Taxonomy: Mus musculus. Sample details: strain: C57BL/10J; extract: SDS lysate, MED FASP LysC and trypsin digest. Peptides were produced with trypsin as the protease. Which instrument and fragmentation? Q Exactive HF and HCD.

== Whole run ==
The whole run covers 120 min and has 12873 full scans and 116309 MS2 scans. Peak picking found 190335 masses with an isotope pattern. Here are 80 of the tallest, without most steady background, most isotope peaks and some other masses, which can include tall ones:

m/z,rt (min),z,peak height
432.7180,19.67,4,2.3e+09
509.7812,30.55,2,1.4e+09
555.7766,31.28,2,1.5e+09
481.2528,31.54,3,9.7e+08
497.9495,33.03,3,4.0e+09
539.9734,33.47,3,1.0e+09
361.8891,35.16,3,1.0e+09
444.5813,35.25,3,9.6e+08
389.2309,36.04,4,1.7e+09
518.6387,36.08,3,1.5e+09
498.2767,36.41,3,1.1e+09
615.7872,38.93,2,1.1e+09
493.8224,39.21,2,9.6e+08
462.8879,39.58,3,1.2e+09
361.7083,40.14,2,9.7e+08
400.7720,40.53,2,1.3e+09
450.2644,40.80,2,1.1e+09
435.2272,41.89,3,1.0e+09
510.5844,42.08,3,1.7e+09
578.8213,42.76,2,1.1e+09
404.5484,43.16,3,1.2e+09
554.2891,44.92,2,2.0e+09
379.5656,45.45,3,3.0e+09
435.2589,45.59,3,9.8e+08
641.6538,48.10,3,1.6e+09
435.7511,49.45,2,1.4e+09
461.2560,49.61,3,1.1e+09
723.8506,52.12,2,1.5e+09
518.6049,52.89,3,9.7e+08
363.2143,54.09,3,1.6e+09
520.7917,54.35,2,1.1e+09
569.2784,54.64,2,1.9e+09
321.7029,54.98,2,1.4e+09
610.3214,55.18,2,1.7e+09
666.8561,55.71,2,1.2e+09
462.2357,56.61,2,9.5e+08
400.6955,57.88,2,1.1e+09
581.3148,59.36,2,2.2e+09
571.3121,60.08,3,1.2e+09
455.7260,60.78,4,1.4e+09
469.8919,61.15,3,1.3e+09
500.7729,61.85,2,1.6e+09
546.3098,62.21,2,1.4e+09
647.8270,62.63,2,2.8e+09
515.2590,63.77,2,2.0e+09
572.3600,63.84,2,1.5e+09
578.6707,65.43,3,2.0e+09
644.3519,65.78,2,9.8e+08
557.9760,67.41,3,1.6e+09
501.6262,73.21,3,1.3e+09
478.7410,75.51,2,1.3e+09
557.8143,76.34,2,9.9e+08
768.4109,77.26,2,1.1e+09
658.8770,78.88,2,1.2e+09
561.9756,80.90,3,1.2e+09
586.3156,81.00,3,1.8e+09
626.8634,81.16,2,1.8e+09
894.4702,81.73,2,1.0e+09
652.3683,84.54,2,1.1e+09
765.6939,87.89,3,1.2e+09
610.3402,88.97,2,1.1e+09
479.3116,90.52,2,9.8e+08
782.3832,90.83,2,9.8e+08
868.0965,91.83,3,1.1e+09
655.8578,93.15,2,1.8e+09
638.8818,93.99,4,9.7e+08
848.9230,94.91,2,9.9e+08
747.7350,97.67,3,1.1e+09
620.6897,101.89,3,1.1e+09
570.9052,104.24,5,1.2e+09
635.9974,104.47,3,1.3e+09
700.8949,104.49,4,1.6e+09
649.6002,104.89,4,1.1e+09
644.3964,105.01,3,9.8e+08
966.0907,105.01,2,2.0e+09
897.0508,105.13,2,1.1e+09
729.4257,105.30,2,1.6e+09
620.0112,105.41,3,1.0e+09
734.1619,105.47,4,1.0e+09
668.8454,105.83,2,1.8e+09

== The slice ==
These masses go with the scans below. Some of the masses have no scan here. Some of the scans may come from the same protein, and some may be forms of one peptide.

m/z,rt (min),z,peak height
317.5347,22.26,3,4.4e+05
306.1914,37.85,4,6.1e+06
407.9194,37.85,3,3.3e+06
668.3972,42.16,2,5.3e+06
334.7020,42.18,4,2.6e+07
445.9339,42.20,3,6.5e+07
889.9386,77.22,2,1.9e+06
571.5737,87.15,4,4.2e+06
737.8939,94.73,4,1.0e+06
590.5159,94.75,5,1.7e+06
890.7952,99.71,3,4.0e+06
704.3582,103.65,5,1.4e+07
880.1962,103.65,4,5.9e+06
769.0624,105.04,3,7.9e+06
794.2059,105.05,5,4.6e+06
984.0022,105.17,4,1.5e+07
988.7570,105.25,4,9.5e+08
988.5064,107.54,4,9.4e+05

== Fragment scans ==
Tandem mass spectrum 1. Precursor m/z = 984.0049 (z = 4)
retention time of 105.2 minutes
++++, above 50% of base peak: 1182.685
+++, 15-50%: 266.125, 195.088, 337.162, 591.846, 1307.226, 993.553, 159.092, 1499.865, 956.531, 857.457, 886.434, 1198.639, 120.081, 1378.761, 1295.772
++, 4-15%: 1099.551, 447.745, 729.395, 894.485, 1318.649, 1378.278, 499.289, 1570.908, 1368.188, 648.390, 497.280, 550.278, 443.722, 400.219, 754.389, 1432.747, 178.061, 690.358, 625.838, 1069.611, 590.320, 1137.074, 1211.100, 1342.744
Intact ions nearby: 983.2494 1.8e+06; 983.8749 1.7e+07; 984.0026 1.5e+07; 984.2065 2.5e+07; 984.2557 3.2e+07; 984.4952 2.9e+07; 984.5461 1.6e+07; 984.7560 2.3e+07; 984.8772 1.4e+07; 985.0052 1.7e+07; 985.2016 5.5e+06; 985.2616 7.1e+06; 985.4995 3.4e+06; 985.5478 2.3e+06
Peak labels: immonium F at 120.08 | y4 at 400.22 | b10^2 at 443.72 | y5 at 499.29 | b13^2 at 550.28 | y7 at 729.40 | y8 at 857.46 | b10 at 886.43 | y9 at 956.53 | y10 at 1069.61 | b13 at 1099.55 | b24^2 at 1137.07 | b14 at 1198.64 | b27^2 at 1318.65 | b28^2 at 1368.19
Hits: {"RGTGGVDTAAVGGVFDVSNADRLGFSEVELVQMVVD[Dehydrated]GVK": "40%"}

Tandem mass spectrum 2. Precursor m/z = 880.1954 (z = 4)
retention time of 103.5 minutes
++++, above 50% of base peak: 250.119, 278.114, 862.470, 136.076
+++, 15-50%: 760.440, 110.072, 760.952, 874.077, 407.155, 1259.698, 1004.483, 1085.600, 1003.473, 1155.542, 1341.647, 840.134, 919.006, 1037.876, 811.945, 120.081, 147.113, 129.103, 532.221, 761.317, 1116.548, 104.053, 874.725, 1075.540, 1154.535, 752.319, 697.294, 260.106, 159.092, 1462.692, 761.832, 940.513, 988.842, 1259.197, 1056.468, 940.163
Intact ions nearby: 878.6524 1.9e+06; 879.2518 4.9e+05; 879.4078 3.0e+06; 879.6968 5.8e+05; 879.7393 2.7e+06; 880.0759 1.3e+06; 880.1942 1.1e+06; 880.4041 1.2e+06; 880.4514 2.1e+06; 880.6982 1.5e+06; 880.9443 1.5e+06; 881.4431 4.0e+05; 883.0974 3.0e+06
Peak labels: immonium M at 104.05 | immonium H at 110.07 | immonium F at 120.08 | y1-H2O at 129.10 | immonium Y at 136.08 | y1 at 147.11 | immonium W at 159.09 | a2 at 250.12 | b2-H2O at 260.11 | b2 at 278.11 | b3 at 407.16 | y15^2 at 760.44 | y16^2 at 811.95 | y17^2 at 862.47 | y18^2 at 919.01 | y27^3 at 988.84 | y28^3 at 1037.88 | y21^2 at 1085.60 | y24^2 at 1259.20 | y24^2 isotope at 1259.70
Hits: {"NYEFM[Oxidation]WNPHLGYILTCPSNLGTGLRAGVHIK": "90%"}

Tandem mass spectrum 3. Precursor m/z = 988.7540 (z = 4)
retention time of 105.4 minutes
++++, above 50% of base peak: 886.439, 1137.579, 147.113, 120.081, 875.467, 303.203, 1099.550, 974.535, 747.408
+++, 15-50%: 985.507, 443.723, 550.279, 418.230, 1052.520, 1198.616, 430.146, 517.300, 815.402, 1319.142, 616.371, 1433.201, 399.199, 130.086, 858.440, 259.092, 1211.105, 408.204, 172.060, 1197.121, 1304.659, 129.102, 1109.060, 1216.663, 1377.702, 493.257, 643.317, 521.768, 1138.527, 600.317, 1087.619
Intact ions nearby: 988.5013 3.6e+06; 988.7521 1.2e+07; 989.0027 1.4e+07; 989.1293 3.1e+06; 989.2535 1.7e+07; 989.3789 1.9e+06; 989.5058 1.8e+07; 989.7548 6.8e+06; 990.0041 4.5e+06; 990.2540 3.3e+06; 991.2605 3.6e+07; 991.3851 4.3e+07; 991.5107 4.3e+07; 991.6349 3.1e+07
Peak labels: immonium F at 120.08 | y1-H2O at 129.10 | y1-NH3 at 130.09 | y1 at 147.11 | y3 at 303.20 | b9-H2O^2 at 399.20 | b9^2 at 408.20 | y4 at 418.23 | b10^2 at 443.72 | b11^2 at 493.26 | y5 at 517.30 | b12^2 at 521.77 | b13^2 at 550.28 | y11-NH3^2 at 600.32 | y6 at 616.37 | b7 at 643.32 | y7 at 747.41 | b9 at 815.40 | y8-NH3 at 858.44 | y8 at 875.47 | b10 at 886.44 | y9 at 974.54 | b11 at 985.51 | y10 at 1087.62 | b13 at 1099.55 | b23^2 at 1109.06 | b14 at 1198.62 | b25^2 at 1211.11 | y11 at 1216.66 | b27^2 at 1319.14 | b29^2 at 1433.20
Hits: {"RGTGGVDTAAVGGVFDVSN[Deamidated]ADRLGFSEVELVQMVVDGVK": "90%"}

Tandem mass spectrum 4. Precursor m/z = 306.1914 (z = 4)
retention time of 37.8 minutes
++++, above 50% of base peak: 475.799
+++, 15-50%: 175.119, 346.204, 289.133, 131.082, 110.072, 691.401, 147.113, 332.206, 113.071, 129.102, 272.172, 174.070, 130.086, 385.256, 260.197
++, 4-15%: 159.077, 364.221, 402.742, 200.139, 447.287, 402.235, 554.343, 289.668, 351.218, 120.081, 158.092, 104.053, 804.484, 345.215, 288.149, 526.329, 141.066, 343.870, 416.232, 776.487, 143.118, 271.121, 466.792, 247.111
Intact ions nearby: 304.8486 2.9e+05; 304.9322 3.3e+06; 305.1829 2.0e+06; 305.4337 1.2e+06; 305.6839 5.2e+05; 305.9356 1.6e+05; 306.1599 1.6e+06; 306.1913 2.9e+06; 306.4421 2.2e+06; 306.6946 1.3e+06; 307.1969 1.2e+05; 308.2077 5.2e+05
Peak labels: immonium H at 110.07 | y1-H2O at 129.10 | y1-NH3 at 130.09 | a2 at 143.12 | y1 at 147.11 | y2 at 260.20 | y10^3 at 351.22 | y8^2 at 447.29 | y9^2 at 475.80
Hits: {"LGTGLRAGVHIK": "90%"}

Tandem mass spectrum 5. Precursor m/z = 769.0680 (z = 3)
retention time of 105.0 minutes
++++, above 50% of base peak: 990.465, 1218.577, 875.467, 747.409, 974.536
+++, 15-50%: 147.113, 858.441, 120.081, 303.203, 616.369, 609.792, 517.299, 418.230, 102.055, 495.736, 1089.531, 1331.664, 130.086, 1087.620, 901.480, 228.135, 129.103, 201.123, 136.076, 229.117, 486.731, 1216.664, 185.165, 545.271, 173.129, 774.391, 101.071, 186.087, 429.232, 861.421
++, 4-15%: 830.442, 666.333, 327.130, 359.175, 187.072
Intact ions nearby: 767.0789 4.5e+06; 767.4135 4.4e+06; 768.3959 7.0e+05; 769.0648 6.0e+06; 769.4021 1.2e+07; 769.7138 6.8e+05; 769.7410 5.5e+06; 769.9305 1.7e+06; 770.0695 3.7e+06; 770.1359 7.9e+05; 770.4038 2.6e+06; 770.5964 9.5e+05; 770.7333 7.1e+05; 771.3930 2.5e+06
Relative to scan 3, the neutral mass is about 1646.80 Da lighter. The peaks in common include scan 3's y4, y5, y6, y7, y8, y9, y10 and y11. Moved by the same mass, divided by the ion's charge: scan 3's b27^2 to 495.74 (b9^2 here), b29^2 to 609.79 (b11^2 here).
Peak labels: immonium Q at 101.07 | immonium E at 102.06 | immonium F at 120.08 | y1-H2O at 129.10 | y1-NH3 at 130.09 | y1 at 147.11 | b2 at 186.09 | internal AD at 187.07 | internal EV-CO at 201.12 | internal VQ at 228.14 | internal EV at 229.12 | y3 at 303.20 | internal VQM at 359.18 | y4 at 418.23 | y8-H2O^2 at 429.23 | b9-H2O^2 at 486.73 | b9^2 at 495.74 | y5 at 517.30 | b10^2 at 545.27 | b11^2 at 609.79 | y6 at 616.37 | b12^2 at 666.33 | y7 at 747.41 | b7 at 774.39 | y8-NH3 at 858.44 | b8 at 861.42 | y8 at 875.47 | y9 at 974.54 | b9 at 990.47 | y10 at 1087.62 | b10 at 1089.53 | y11 at 1216.66 | b11 at 1218.58 | b12 at 1331.66
Hits: {"NADRLGFSEVELVQMVVDGVK": "99%"}

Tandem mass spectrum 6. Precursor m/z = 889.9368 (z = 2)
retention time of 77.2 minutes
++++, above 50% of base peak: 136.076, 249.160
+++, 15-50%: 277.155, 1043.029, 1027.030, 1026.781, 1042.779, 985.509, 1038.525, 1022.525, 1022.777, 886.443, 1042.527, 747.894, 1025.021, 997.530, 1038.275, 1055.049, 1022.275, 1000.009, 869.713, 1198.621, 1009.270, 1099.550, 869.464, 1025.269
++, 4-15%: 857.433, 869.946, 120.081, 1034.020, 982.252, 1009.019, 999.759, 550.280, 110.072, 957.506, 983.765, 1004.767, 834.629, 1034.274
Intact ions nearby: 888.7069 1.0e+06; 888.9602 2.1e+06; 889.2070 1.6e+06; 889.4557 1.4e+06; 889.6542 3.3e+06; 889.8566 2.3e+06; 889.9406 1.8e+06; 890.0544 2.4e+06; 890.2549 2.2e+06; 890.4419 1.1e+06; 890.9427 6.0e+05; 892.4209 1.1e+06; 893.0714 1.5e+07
Compared with scan 3, this peptide measures about 2173.13 Da lighter. Recurring here: scan 3's b10, b11, b13, b13^2 and b14.
Peak labels: immonium F at 120.08 | b13^2 at 550.28 | b10 at 886.44 | b11 at 985.51 | b12 at 1042.53 | b13 at 1099.55 | b14 at 1198.62
Hits: {"RGTGGVDTAAVGGVFDVSN": "70%"}

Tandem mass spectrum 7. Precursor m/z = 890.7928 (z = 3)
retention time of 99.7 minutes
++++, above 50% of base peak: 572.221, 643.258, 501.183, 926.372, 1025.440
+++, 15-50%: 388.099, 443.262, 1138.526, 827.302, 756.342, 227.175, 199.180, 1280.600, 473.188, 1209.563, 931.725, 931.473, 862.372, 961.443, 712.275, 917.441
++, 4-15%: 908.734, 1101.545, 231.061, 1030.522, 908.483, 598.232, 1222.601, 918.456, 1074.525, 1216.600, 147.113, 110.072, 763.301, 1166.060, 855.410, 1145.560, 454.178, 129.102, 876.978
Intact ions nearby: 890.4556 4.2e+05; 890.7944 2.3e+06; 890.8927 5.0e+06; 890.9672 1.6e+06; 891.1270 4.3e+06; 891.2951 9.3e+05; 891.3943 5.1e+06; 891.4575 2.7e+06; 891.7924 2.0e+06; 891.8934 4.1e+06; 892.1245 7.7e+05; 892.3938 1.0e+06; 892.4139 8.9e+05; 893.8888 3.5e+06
Peak labels: y1-H2O at 129.10 | y1 at 147.11 | a2 at 199.18 | b2 at 227.18 | y4 at 443.26 | y8 at 917.44 | y9 at 1030.52 | y20^2 at 1166.06 | y21^2 at 1222.60
Hits: {"LLIEMEQRLEQ[Deamidated]GQAIDDLMPAQK": "25%", "LLIEMEQRLEQGQAIDDLMPAQK isolated at M+1": "25%", "LLIEMEQRLEQGQ[Deamidated]AIDDLMPAQK": "15%", "LLIEMEQ[Deamidated]RLEQGQAIDDLMPAQK": "15%"}

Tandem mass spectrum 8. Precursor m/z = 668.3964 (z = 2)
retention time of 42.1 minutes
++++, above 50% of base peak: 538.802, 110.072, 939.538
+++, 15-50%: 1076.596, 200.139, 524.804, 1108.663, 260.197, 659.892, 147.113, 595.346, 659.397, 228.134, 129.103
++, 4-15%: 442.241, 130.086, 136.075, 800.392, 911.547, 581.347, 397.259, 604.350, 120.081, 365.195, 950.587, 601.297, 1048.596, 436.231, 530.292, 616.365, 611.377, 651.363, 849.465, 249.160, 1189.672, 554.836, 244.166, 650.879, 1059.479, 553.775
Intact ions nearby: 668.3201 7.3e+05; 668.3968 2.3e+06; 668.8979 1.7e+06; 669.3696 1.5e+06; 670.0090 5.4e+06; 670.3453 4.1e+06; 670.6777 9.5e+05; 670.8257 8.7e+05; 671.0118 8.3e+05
Peak labels: immonium H at 110.07 | y1-H2O at 129.10 | y1-NH3 at 130.09 | y1 at 147.11 | a2 at 200.14 | b2 at 228.13 | y2 at 260.20 | internal AGVH at 365.20 | y3 at 397.26 | b11-NH3^2 at 530.29 | b11^2 at 538.80 | y11^2 at 554.84 | b12^2 at 595.35 | y12^2 at 611.38 | precursor-H2O^2 at 659.40 | precursor-NH3^2 at 659.89 | a10 at 911.55 | b10 at 939.54 | y9 at 950.59 | a11 at 1048.60 | b11 at 1076.60 | y11 at 1108.66 | b12 at 1189.67
Hits: {"NLGTGLRAGVHIK": "99%"}

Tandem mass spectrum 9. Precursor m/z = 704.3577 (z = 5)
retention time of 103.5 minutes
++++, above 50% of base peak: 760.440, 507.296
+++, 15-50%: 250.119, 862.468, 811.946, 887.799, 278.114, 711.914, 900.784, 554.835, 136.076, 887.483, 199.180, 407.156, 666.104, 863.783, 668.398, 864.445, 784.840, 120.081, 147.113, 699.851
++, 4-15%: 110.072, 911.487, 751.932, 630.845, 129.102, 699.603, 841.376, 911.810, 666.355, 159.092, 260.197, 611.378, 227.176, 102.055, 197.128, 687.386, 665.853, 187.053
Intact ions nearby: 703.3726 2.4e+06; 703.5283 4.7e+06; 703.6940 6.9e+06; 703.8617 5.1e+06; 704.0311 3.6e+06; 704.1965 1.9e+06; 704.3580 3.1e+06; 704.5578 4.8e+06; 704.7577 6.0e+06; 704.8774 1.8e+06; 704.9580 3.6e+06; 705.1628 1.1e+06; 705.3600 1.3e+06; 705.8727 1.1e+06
The same neutral mass as scan 2, in a different charge state and at about the same time. The peaks in common include scan 2's b2, b3, y1, y15^2, y16^2 and y17^2.
Peak labels: immonium E at 102.06 | immonium H at 110.07 | immonium F at 120.08 | y1-H2O at 129.10 | immonium Y at 136.08 | y1 at 147.11 | immonium W at 159.09 | internal IL-CO at 199.18 | internal IL at 227.18 | a2 at 250.12 | y2 at 260.20 | b2 at 278.11 | b3 at 407.16 | y15^3 at 507.30 | y11^2 at 554.84 | y12^2 at 611.38 | y13^2 at 668.40 | y14^2 at 711.91 | y15-NH3^2 at 751.93 | y15^2 at 760.44 | b12^2 at 784.84 | y16^2 at 811.95 | b13^2 at 841.38 | y17^2 at 862.47
Hits: {"NYEFM[Oxidation]WNPHLGYILTCPSNLGTGLRAGVHIK": "90%"}

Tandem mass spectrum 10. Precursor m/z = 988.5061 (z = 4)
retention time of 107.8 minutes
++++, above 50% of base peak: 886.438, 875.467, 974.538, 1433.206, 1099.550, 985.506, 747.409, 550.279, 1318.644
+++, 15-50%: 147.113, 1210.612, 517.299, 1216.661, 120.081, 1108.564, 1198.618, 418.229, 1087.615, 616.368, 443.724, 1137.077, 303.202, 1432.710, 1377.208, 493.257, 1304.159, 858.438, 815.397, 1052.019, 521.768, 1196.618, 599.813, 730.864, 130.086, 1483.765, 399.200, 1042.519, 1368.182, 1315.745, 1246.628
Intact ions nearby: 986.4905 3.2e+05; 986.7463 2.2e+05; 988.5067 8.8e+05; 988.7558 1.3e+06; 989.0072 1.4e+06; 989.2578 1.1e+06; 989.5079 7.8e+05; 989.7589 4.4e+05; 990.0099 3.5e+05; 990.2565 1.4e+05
Compared with scan 3, this peptide measures about 0.99 Da lighter. The peaks in common include that scan's y4, y5, y6, y7, y8, y9, y10 and y11. Shifted by that mass, divided by the ion's charge: that scan's b23^2 to 1108.56, b25^2 to 1210.61, b27^2 to 1318.64, b29^2 to 1432.71.
Peak labels: immonium F at 120.08 | y1-NH3 at 130.09 | y1 at 147.11 | y3 at 303.20 | b9-H2O^2 at 399.20 | y4 at 418.23 | b10^2 at 443.72 | b11^2 at 493.26 | y5 at 517.30 | b12^2 at 521.77 | b13^2 at 550.28 | b14^2 at 599.81 | y6 at 616.37 | b16^2 at 730.86 | y7 at 747.41 | b9 at 815.40 | y8-NH3 at 858.44 | y8 at 875.47 | b10 at 886.44 | y9 at 974.54 | b11 at 985.51 | b12 at 1042.52 | b22^2 at 1052.02 | y10 at 1087.62 | b13 at 1099.55 | b23^2 at 1108.56 | b24^2 at 1137.08 | y22^2 at 1196.62 | b14 at 1198.62 | b25^2 at 1210.61 | y11 at 1216.66 | y37^3 at 1246.63 | y12 at 1315.75 | b27^2 at 1318.64 | b28^2 at 1368.18 | y25^2 at 1377.21 | b29^2 at 1432.71 | b29^2 isotope at 1433.21 | y28^2 at 1483.77
Hits: {"RGTGGVDTAAVGGVFDVSNADRLGFSEVELVQMVVDGVK": "98%"}

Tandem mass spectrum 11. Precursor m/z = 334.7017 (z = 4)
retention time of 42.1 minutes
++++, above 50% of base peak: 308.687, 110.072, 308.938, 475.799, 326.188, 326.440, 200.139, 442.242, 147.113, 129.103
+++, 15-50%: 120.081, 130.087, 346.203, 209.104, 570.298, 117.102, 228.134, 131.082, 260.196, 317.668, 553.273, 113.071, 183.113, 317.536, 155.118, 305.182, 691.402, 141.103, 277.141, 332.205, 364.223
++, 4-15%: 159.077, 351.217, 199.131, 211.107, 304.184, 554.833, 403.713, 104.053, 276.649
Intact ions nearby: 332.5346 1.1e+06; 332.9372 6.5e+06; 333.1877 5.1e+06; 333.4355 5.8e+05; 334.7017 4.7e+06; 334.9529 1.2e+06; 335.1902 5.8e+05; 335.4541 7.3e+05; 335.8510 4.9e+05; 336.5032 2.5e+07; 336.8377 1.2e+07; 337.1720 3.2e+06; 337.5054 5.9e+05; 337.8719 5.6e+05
The same neutral mass as scan 8, in a different charge state and at about the same time. The peaks in common include that scan's b2, y1, y2 and y11^2.
Peak labels: immonium H at 110.07 | y1-H2O at 129.10 | y1-NH3 at 130.09 | y1 at 147.11 | y3^2 at 199.13 | a2 at 200.14 | b2-NH3 at 211.11 | b2 at 228.13 | y2 at 260.20 | y6-NH3^2 at 304.18 | y9^3 at 317.54 | y10^3 at 351.22 | y9^2 at 475.80 | y11^2 at 554.83
Hits: {"NLGTGLRAGVHIK": "99%"}

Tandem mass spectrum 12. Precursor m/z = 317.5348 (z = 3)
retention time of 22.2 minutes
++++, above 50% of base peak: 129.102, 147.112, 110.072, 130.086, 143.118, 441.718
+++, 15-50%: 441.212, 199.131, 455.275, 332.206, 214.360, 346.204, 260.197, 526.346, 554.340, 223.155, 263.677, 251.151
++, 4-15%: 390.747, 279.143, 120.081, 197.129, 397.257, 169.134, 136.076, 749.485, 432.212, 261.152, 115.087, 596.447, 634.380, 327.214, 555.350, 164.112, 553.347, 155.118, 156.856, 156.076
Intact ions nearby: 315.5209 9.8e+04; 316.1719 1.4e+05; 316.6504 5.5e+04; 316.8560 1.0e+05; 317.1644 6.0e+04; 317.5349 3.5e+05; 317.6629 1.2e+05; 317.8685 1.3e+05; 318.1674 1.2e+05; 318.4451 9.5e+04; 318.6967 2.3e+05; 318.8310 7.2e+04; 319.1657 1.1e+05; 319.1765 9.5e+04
Against scan 11, this peptide measures about 385.20 Da lighter. Recurring here: scan 11's y1, y2 and y3^2.
Peak labels: immonium H at 110.07 | y1-H2O at 129.10 | y1-NH3 at 130.09 | a2 at 143.12 | y1 at 147.11 | b3^2 at 164.11 | y3^2 at 199.13 | internal HI-CO at 223.16 | internal HI at 251.15 | y2 at 260.20 | b3 at 327.21 | b7^2 at 346.20 | y7^2 at 390.75 | y3 at 397.26 | b5 at 455.28 | a6 at 526.35 | y5 at 553.35 | b6 at 554.34
Hits: {"GLRAGVHIK": "99%"}

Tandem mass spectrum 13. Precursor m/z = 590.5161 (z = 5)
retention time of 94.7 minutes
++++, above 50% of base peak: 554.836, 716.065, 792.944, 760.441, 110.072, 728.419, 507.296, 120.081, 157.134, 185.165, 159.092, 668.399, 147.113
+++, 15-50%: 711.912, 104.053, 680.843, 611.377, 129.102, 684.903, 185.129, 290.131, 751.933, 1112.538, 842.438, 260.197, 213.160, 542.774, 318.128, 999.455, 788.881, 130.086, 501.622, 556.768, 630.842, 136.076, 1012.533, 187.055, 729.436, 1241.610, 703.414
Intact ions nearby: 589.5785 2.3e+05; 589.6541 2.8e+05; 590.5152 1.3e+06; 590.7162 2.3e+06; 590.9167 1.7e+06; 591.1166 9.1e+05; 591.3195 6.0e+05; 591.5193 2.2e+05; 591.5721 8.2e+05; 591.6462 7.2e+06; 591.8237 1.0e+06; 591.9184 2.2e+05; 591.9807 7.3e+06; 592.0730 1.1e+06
Compared with scan 8, this peptide measures about 1612.77 Da heavier. Shared peaks include scan 8's y1, y2, y11^2 and y12^2.
Peak labels: immonium M at 104.05 | immonium H at 110.07 | y1-H2O at 129.10 | y1-NH3 at 130.09 | immonium Y at 136.08 | y1 at 147.11 | immonium W at 159.09 | y2 at 260.20 | a2 at 290.13 | b2 at 318.13 | y15^3 at 507.30 | y11^2 at 554.84 | b9^2 at 556.77 | y12^2 at 611.38 | y13^2 at 668.40 | y14^2 at 711.91 | y15-NH3^2 at 751.93 | y15^2 at 760.44 | b8 at 999.46 | b9 at 1112.54
Hits: {"MWNPHLGYILTCPSNLGTGLRAGVHIK": "90%"}

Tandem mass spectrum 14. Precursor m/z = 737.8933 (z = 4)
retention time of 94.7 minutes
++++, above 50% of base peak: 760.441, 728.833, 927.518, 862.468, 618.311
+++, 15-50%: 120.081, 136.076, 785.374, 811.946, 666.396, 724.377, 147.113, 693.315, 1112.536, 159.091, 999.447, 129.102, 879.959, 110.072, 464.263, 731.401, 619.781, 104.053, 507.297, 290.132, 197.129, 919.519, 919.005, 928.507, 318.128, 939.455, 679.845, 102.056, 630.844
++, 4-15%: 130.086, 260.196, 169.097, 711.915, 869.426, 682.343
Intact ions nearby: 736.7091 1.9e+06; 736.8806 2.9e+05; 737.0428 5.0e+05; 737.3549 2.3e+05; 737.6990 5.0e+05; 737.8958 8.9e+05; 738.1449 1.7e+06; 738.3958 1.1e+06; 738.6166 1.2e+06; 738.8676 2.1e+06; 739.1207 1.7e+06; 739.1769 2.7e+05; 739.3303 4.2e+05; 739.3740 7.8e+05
The same neutral mass as scan 13, at another charge and at about the same time. The peaks in common include that scan's b2, b8, b9, y1, y2, y14^2, y15^2 and y15^3.
Peak labels: immonium M at 104.05 | immonium H at 110.07 | y1-H2O at 129.10 | y1-NH3 at 130.09 | immonium Y at 136.08 | y1 at 147.11 | immonium W at 159.09 | y2 at 260.20 | a2 at 290.13 | b2 at 318.13 | y15^3 at 507.30 | y14^2 at 711.92 | y15^2 at 760.44 | y16^2 at 811.95 | y17^2 at 862.47 | y18^2 at 919.01 | b8 at 999.45 | b9 at 1112.54
Hits: {"MWNPHLGYILTCPSNLGTGLRAGVHIK": "90%"}

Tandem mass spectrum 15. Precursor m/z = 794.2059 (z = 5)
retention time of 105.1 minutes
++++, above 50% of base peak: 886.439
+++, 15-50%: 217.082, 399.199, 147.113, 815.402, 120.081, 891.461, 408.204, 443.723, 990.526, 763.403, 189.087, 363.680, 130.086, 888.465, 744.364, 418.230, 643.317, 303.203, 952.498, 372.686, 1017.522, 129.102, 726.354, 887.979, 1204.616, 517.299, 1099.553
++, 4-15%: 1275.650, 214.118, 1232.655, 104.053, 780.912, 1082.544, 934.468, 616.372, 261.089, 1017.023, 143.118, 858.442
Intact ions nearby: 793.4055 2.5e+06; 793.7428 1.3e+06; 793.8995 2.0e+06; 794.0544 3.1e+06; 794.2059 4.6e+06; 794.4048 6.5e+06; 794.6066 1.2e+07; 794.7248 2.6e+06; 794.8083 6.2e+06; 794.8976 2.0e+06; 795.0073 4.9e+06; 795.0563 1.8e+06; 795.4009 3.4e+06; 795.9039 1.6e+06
Relative to scan 10, this peptide measures about 16.00 Da heavier. The peaks in common include that scan's b10, b10^2, b13, y1, y3, y4, y5 and y6. Shifted by that mass, divided by the ion's charge: that scan's y7 to 763.40, y8 to 891.46, y9 to 990.53, y11 to 1232.66, y22^2 to 1204.62.
Peak labels: immonium M at 104.05 | immonium F at 120.08 | y1-H2O at 129.10 | y1-NH3 at 130.09 | y1 at 147.11 | internal DT-CO at 189.09 | internal GGV at 214.12 | internal DT at 217.08 | y3 at 303.20 | b8-H2O^2 at 363.68 | b8^2 at 372.69 | b9-H2O^2 at 399.20 | b9^2 at 408.20 | y4 at 418.23 | b10^2 at 443.72 | y5 at 517.30 | y6 at 616.37 | b7 at 643.32 | b8-H2O at 726.35 | b8 at 744.36 | y7 at 763.40 | b9 at 815.40 | a10 at 858.44 | b10 at 886.44 | y8 at 891.46 | y9 at 990.53 | b13 at 1099.55 | y22^2 at 1204.62 | y11 at 1232.66
Hits: {"RGTGGVDTAAVGGVFDVSNADRLGFSEVELVQM[Oxidation]VVDGVK": "90%"}

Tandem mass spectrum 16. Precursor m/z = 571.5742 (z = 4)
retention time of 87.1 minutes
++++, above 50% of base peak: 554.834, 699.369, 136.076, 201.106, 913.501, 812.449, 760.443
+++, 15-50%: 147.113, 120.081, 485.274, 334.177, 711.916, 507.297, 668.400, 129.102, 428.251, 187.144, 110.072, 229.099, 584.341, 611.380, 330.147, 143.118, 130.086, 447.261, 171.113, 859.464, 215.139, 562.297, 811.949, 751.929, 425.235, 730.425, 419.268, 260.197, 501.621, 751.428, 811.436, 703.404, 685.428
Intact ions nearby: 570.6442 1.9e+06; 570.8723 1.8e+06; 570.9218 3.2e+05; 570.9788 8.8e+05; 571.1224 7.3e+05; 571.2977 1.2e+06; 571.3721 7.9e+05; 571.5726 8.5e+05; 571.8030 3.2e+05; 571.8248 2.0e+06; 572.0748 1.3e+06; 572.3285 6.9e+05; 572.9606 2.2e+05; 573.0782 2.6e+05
Compared with scan 14, the neutral mass is about 665.28 Da lighter. Recurring here: that scan's y1, y2, y14^2, y15^2, y15^3 and y16^2. Moved by the same mass: scan 14's b8 to 334.18 (b3 here), b9 to 447.26 (b4 here).
Peak labels: immonium H at 110.07 | y1-H2O at 129.10 | y1-NH3 at 130.09 | immonium Y at 136.08 | a2 at 143.12 | y1 at 147.11 | b2 at 171.11 | internal LT-CO at 187.14 | internal LT at 215.14 | y2 at 260.20 | b3 at 334.18 | a4 at 419.27 | b4 at 447.26 | y15^3 at 507.30 | y11^2 at 554.83 | y12^2 at 611.38 | y13^2 at 668.40 | y14-NH3^2 at 703.40 | y14^2 at 711.92 | y15-H2O^2 at 751.43 | y15-NH3^2 at 751.93 | y15^2 at 760.44 | y16^2 at 811.95
Hits: {"LGYILTCPSNLGTGLRAGVHIK": "99%"}

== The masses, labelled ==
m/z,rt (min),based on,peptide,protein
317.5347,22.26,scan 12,GLRAGVHIK,Ckb (or a close relative)
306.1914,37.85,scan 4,LGTGLRAGVHIK,Ckb (or a close relative)
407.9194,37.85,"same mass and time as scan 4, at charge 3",LGTGLRAGVHIK,Ckb (or a close relative)
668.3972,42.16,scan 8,NLGTGLRAGVHIK,Ckb (or a close relative)
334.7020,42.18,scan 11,NLGTGLRAGVHIK,Ckb (or a close relative)
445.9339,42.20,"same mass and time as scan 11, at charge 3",NLGTGLRAGVHIK,Ckb (or a close relative)
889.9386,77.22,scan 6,RGTGGVDTAAVGGVFDVSN (uncertain),"Ckb, if the peptide is right"
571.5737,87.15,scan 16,LGYILTCPSNLGTGLRAGVHIK,Ckb (or a close relative)
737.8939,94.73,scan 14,MWNPHLGYILTCPSNLGTGLRAGVHIK,Ckb
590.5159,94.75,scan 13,MWNPHLGYILTCPSNLGTGLRAGVHIK,Ckb
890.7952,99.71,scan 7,LLIEMEQRLEQ[Deamidated]GQAIDDLMPAQK (modification uncertain),Ckb
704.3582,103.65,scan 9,NYEFM[Oxidation]WNPHLGYILTCPSNLGTGLRAGVHIK,Ckb
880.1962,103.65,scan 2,NYEFM[Oxidation]WNPHLGYILTCPSNLGTGLRAGVHIK,Ckb
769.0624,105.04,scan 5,NADRLGFSEVELVQMVVDGVK,Ckb
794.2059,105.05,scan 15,RGTGGVDTAAVGGVFDVSNADRLGFSEVELVQM[Oxidation]VVDGVK,Ckb
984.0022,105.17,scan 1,RGTGGVDTAAVGGVFDVSNADRLGFSEVELVQMVVD[Dehydrated]GVK (only a guess),"Ckb, if the peptide is right"
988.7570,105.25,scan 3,RGTGGVDTAAVGGVFDVSN[Deamidated]ADRLGFSEVELVQMVVDGVK,Ckb
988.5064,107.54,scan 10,RGTGGVDTAAVGGVFDVSNADRLGFSEVELVQMVVDGVK,Ckb

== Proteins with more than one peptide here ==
- Scans 2, 3, 4, 5, 7, 8, 9, 10, 11, 12, 13, 14, 15 and 16: 9 peptides of Creatine kinase B-type (Ckb, Q04447). These scans cover residues 268-298 and 320-381 of its 381 residues. 4 of the peptides could also come from a close relative. Scans 1 and 6 may belong here too.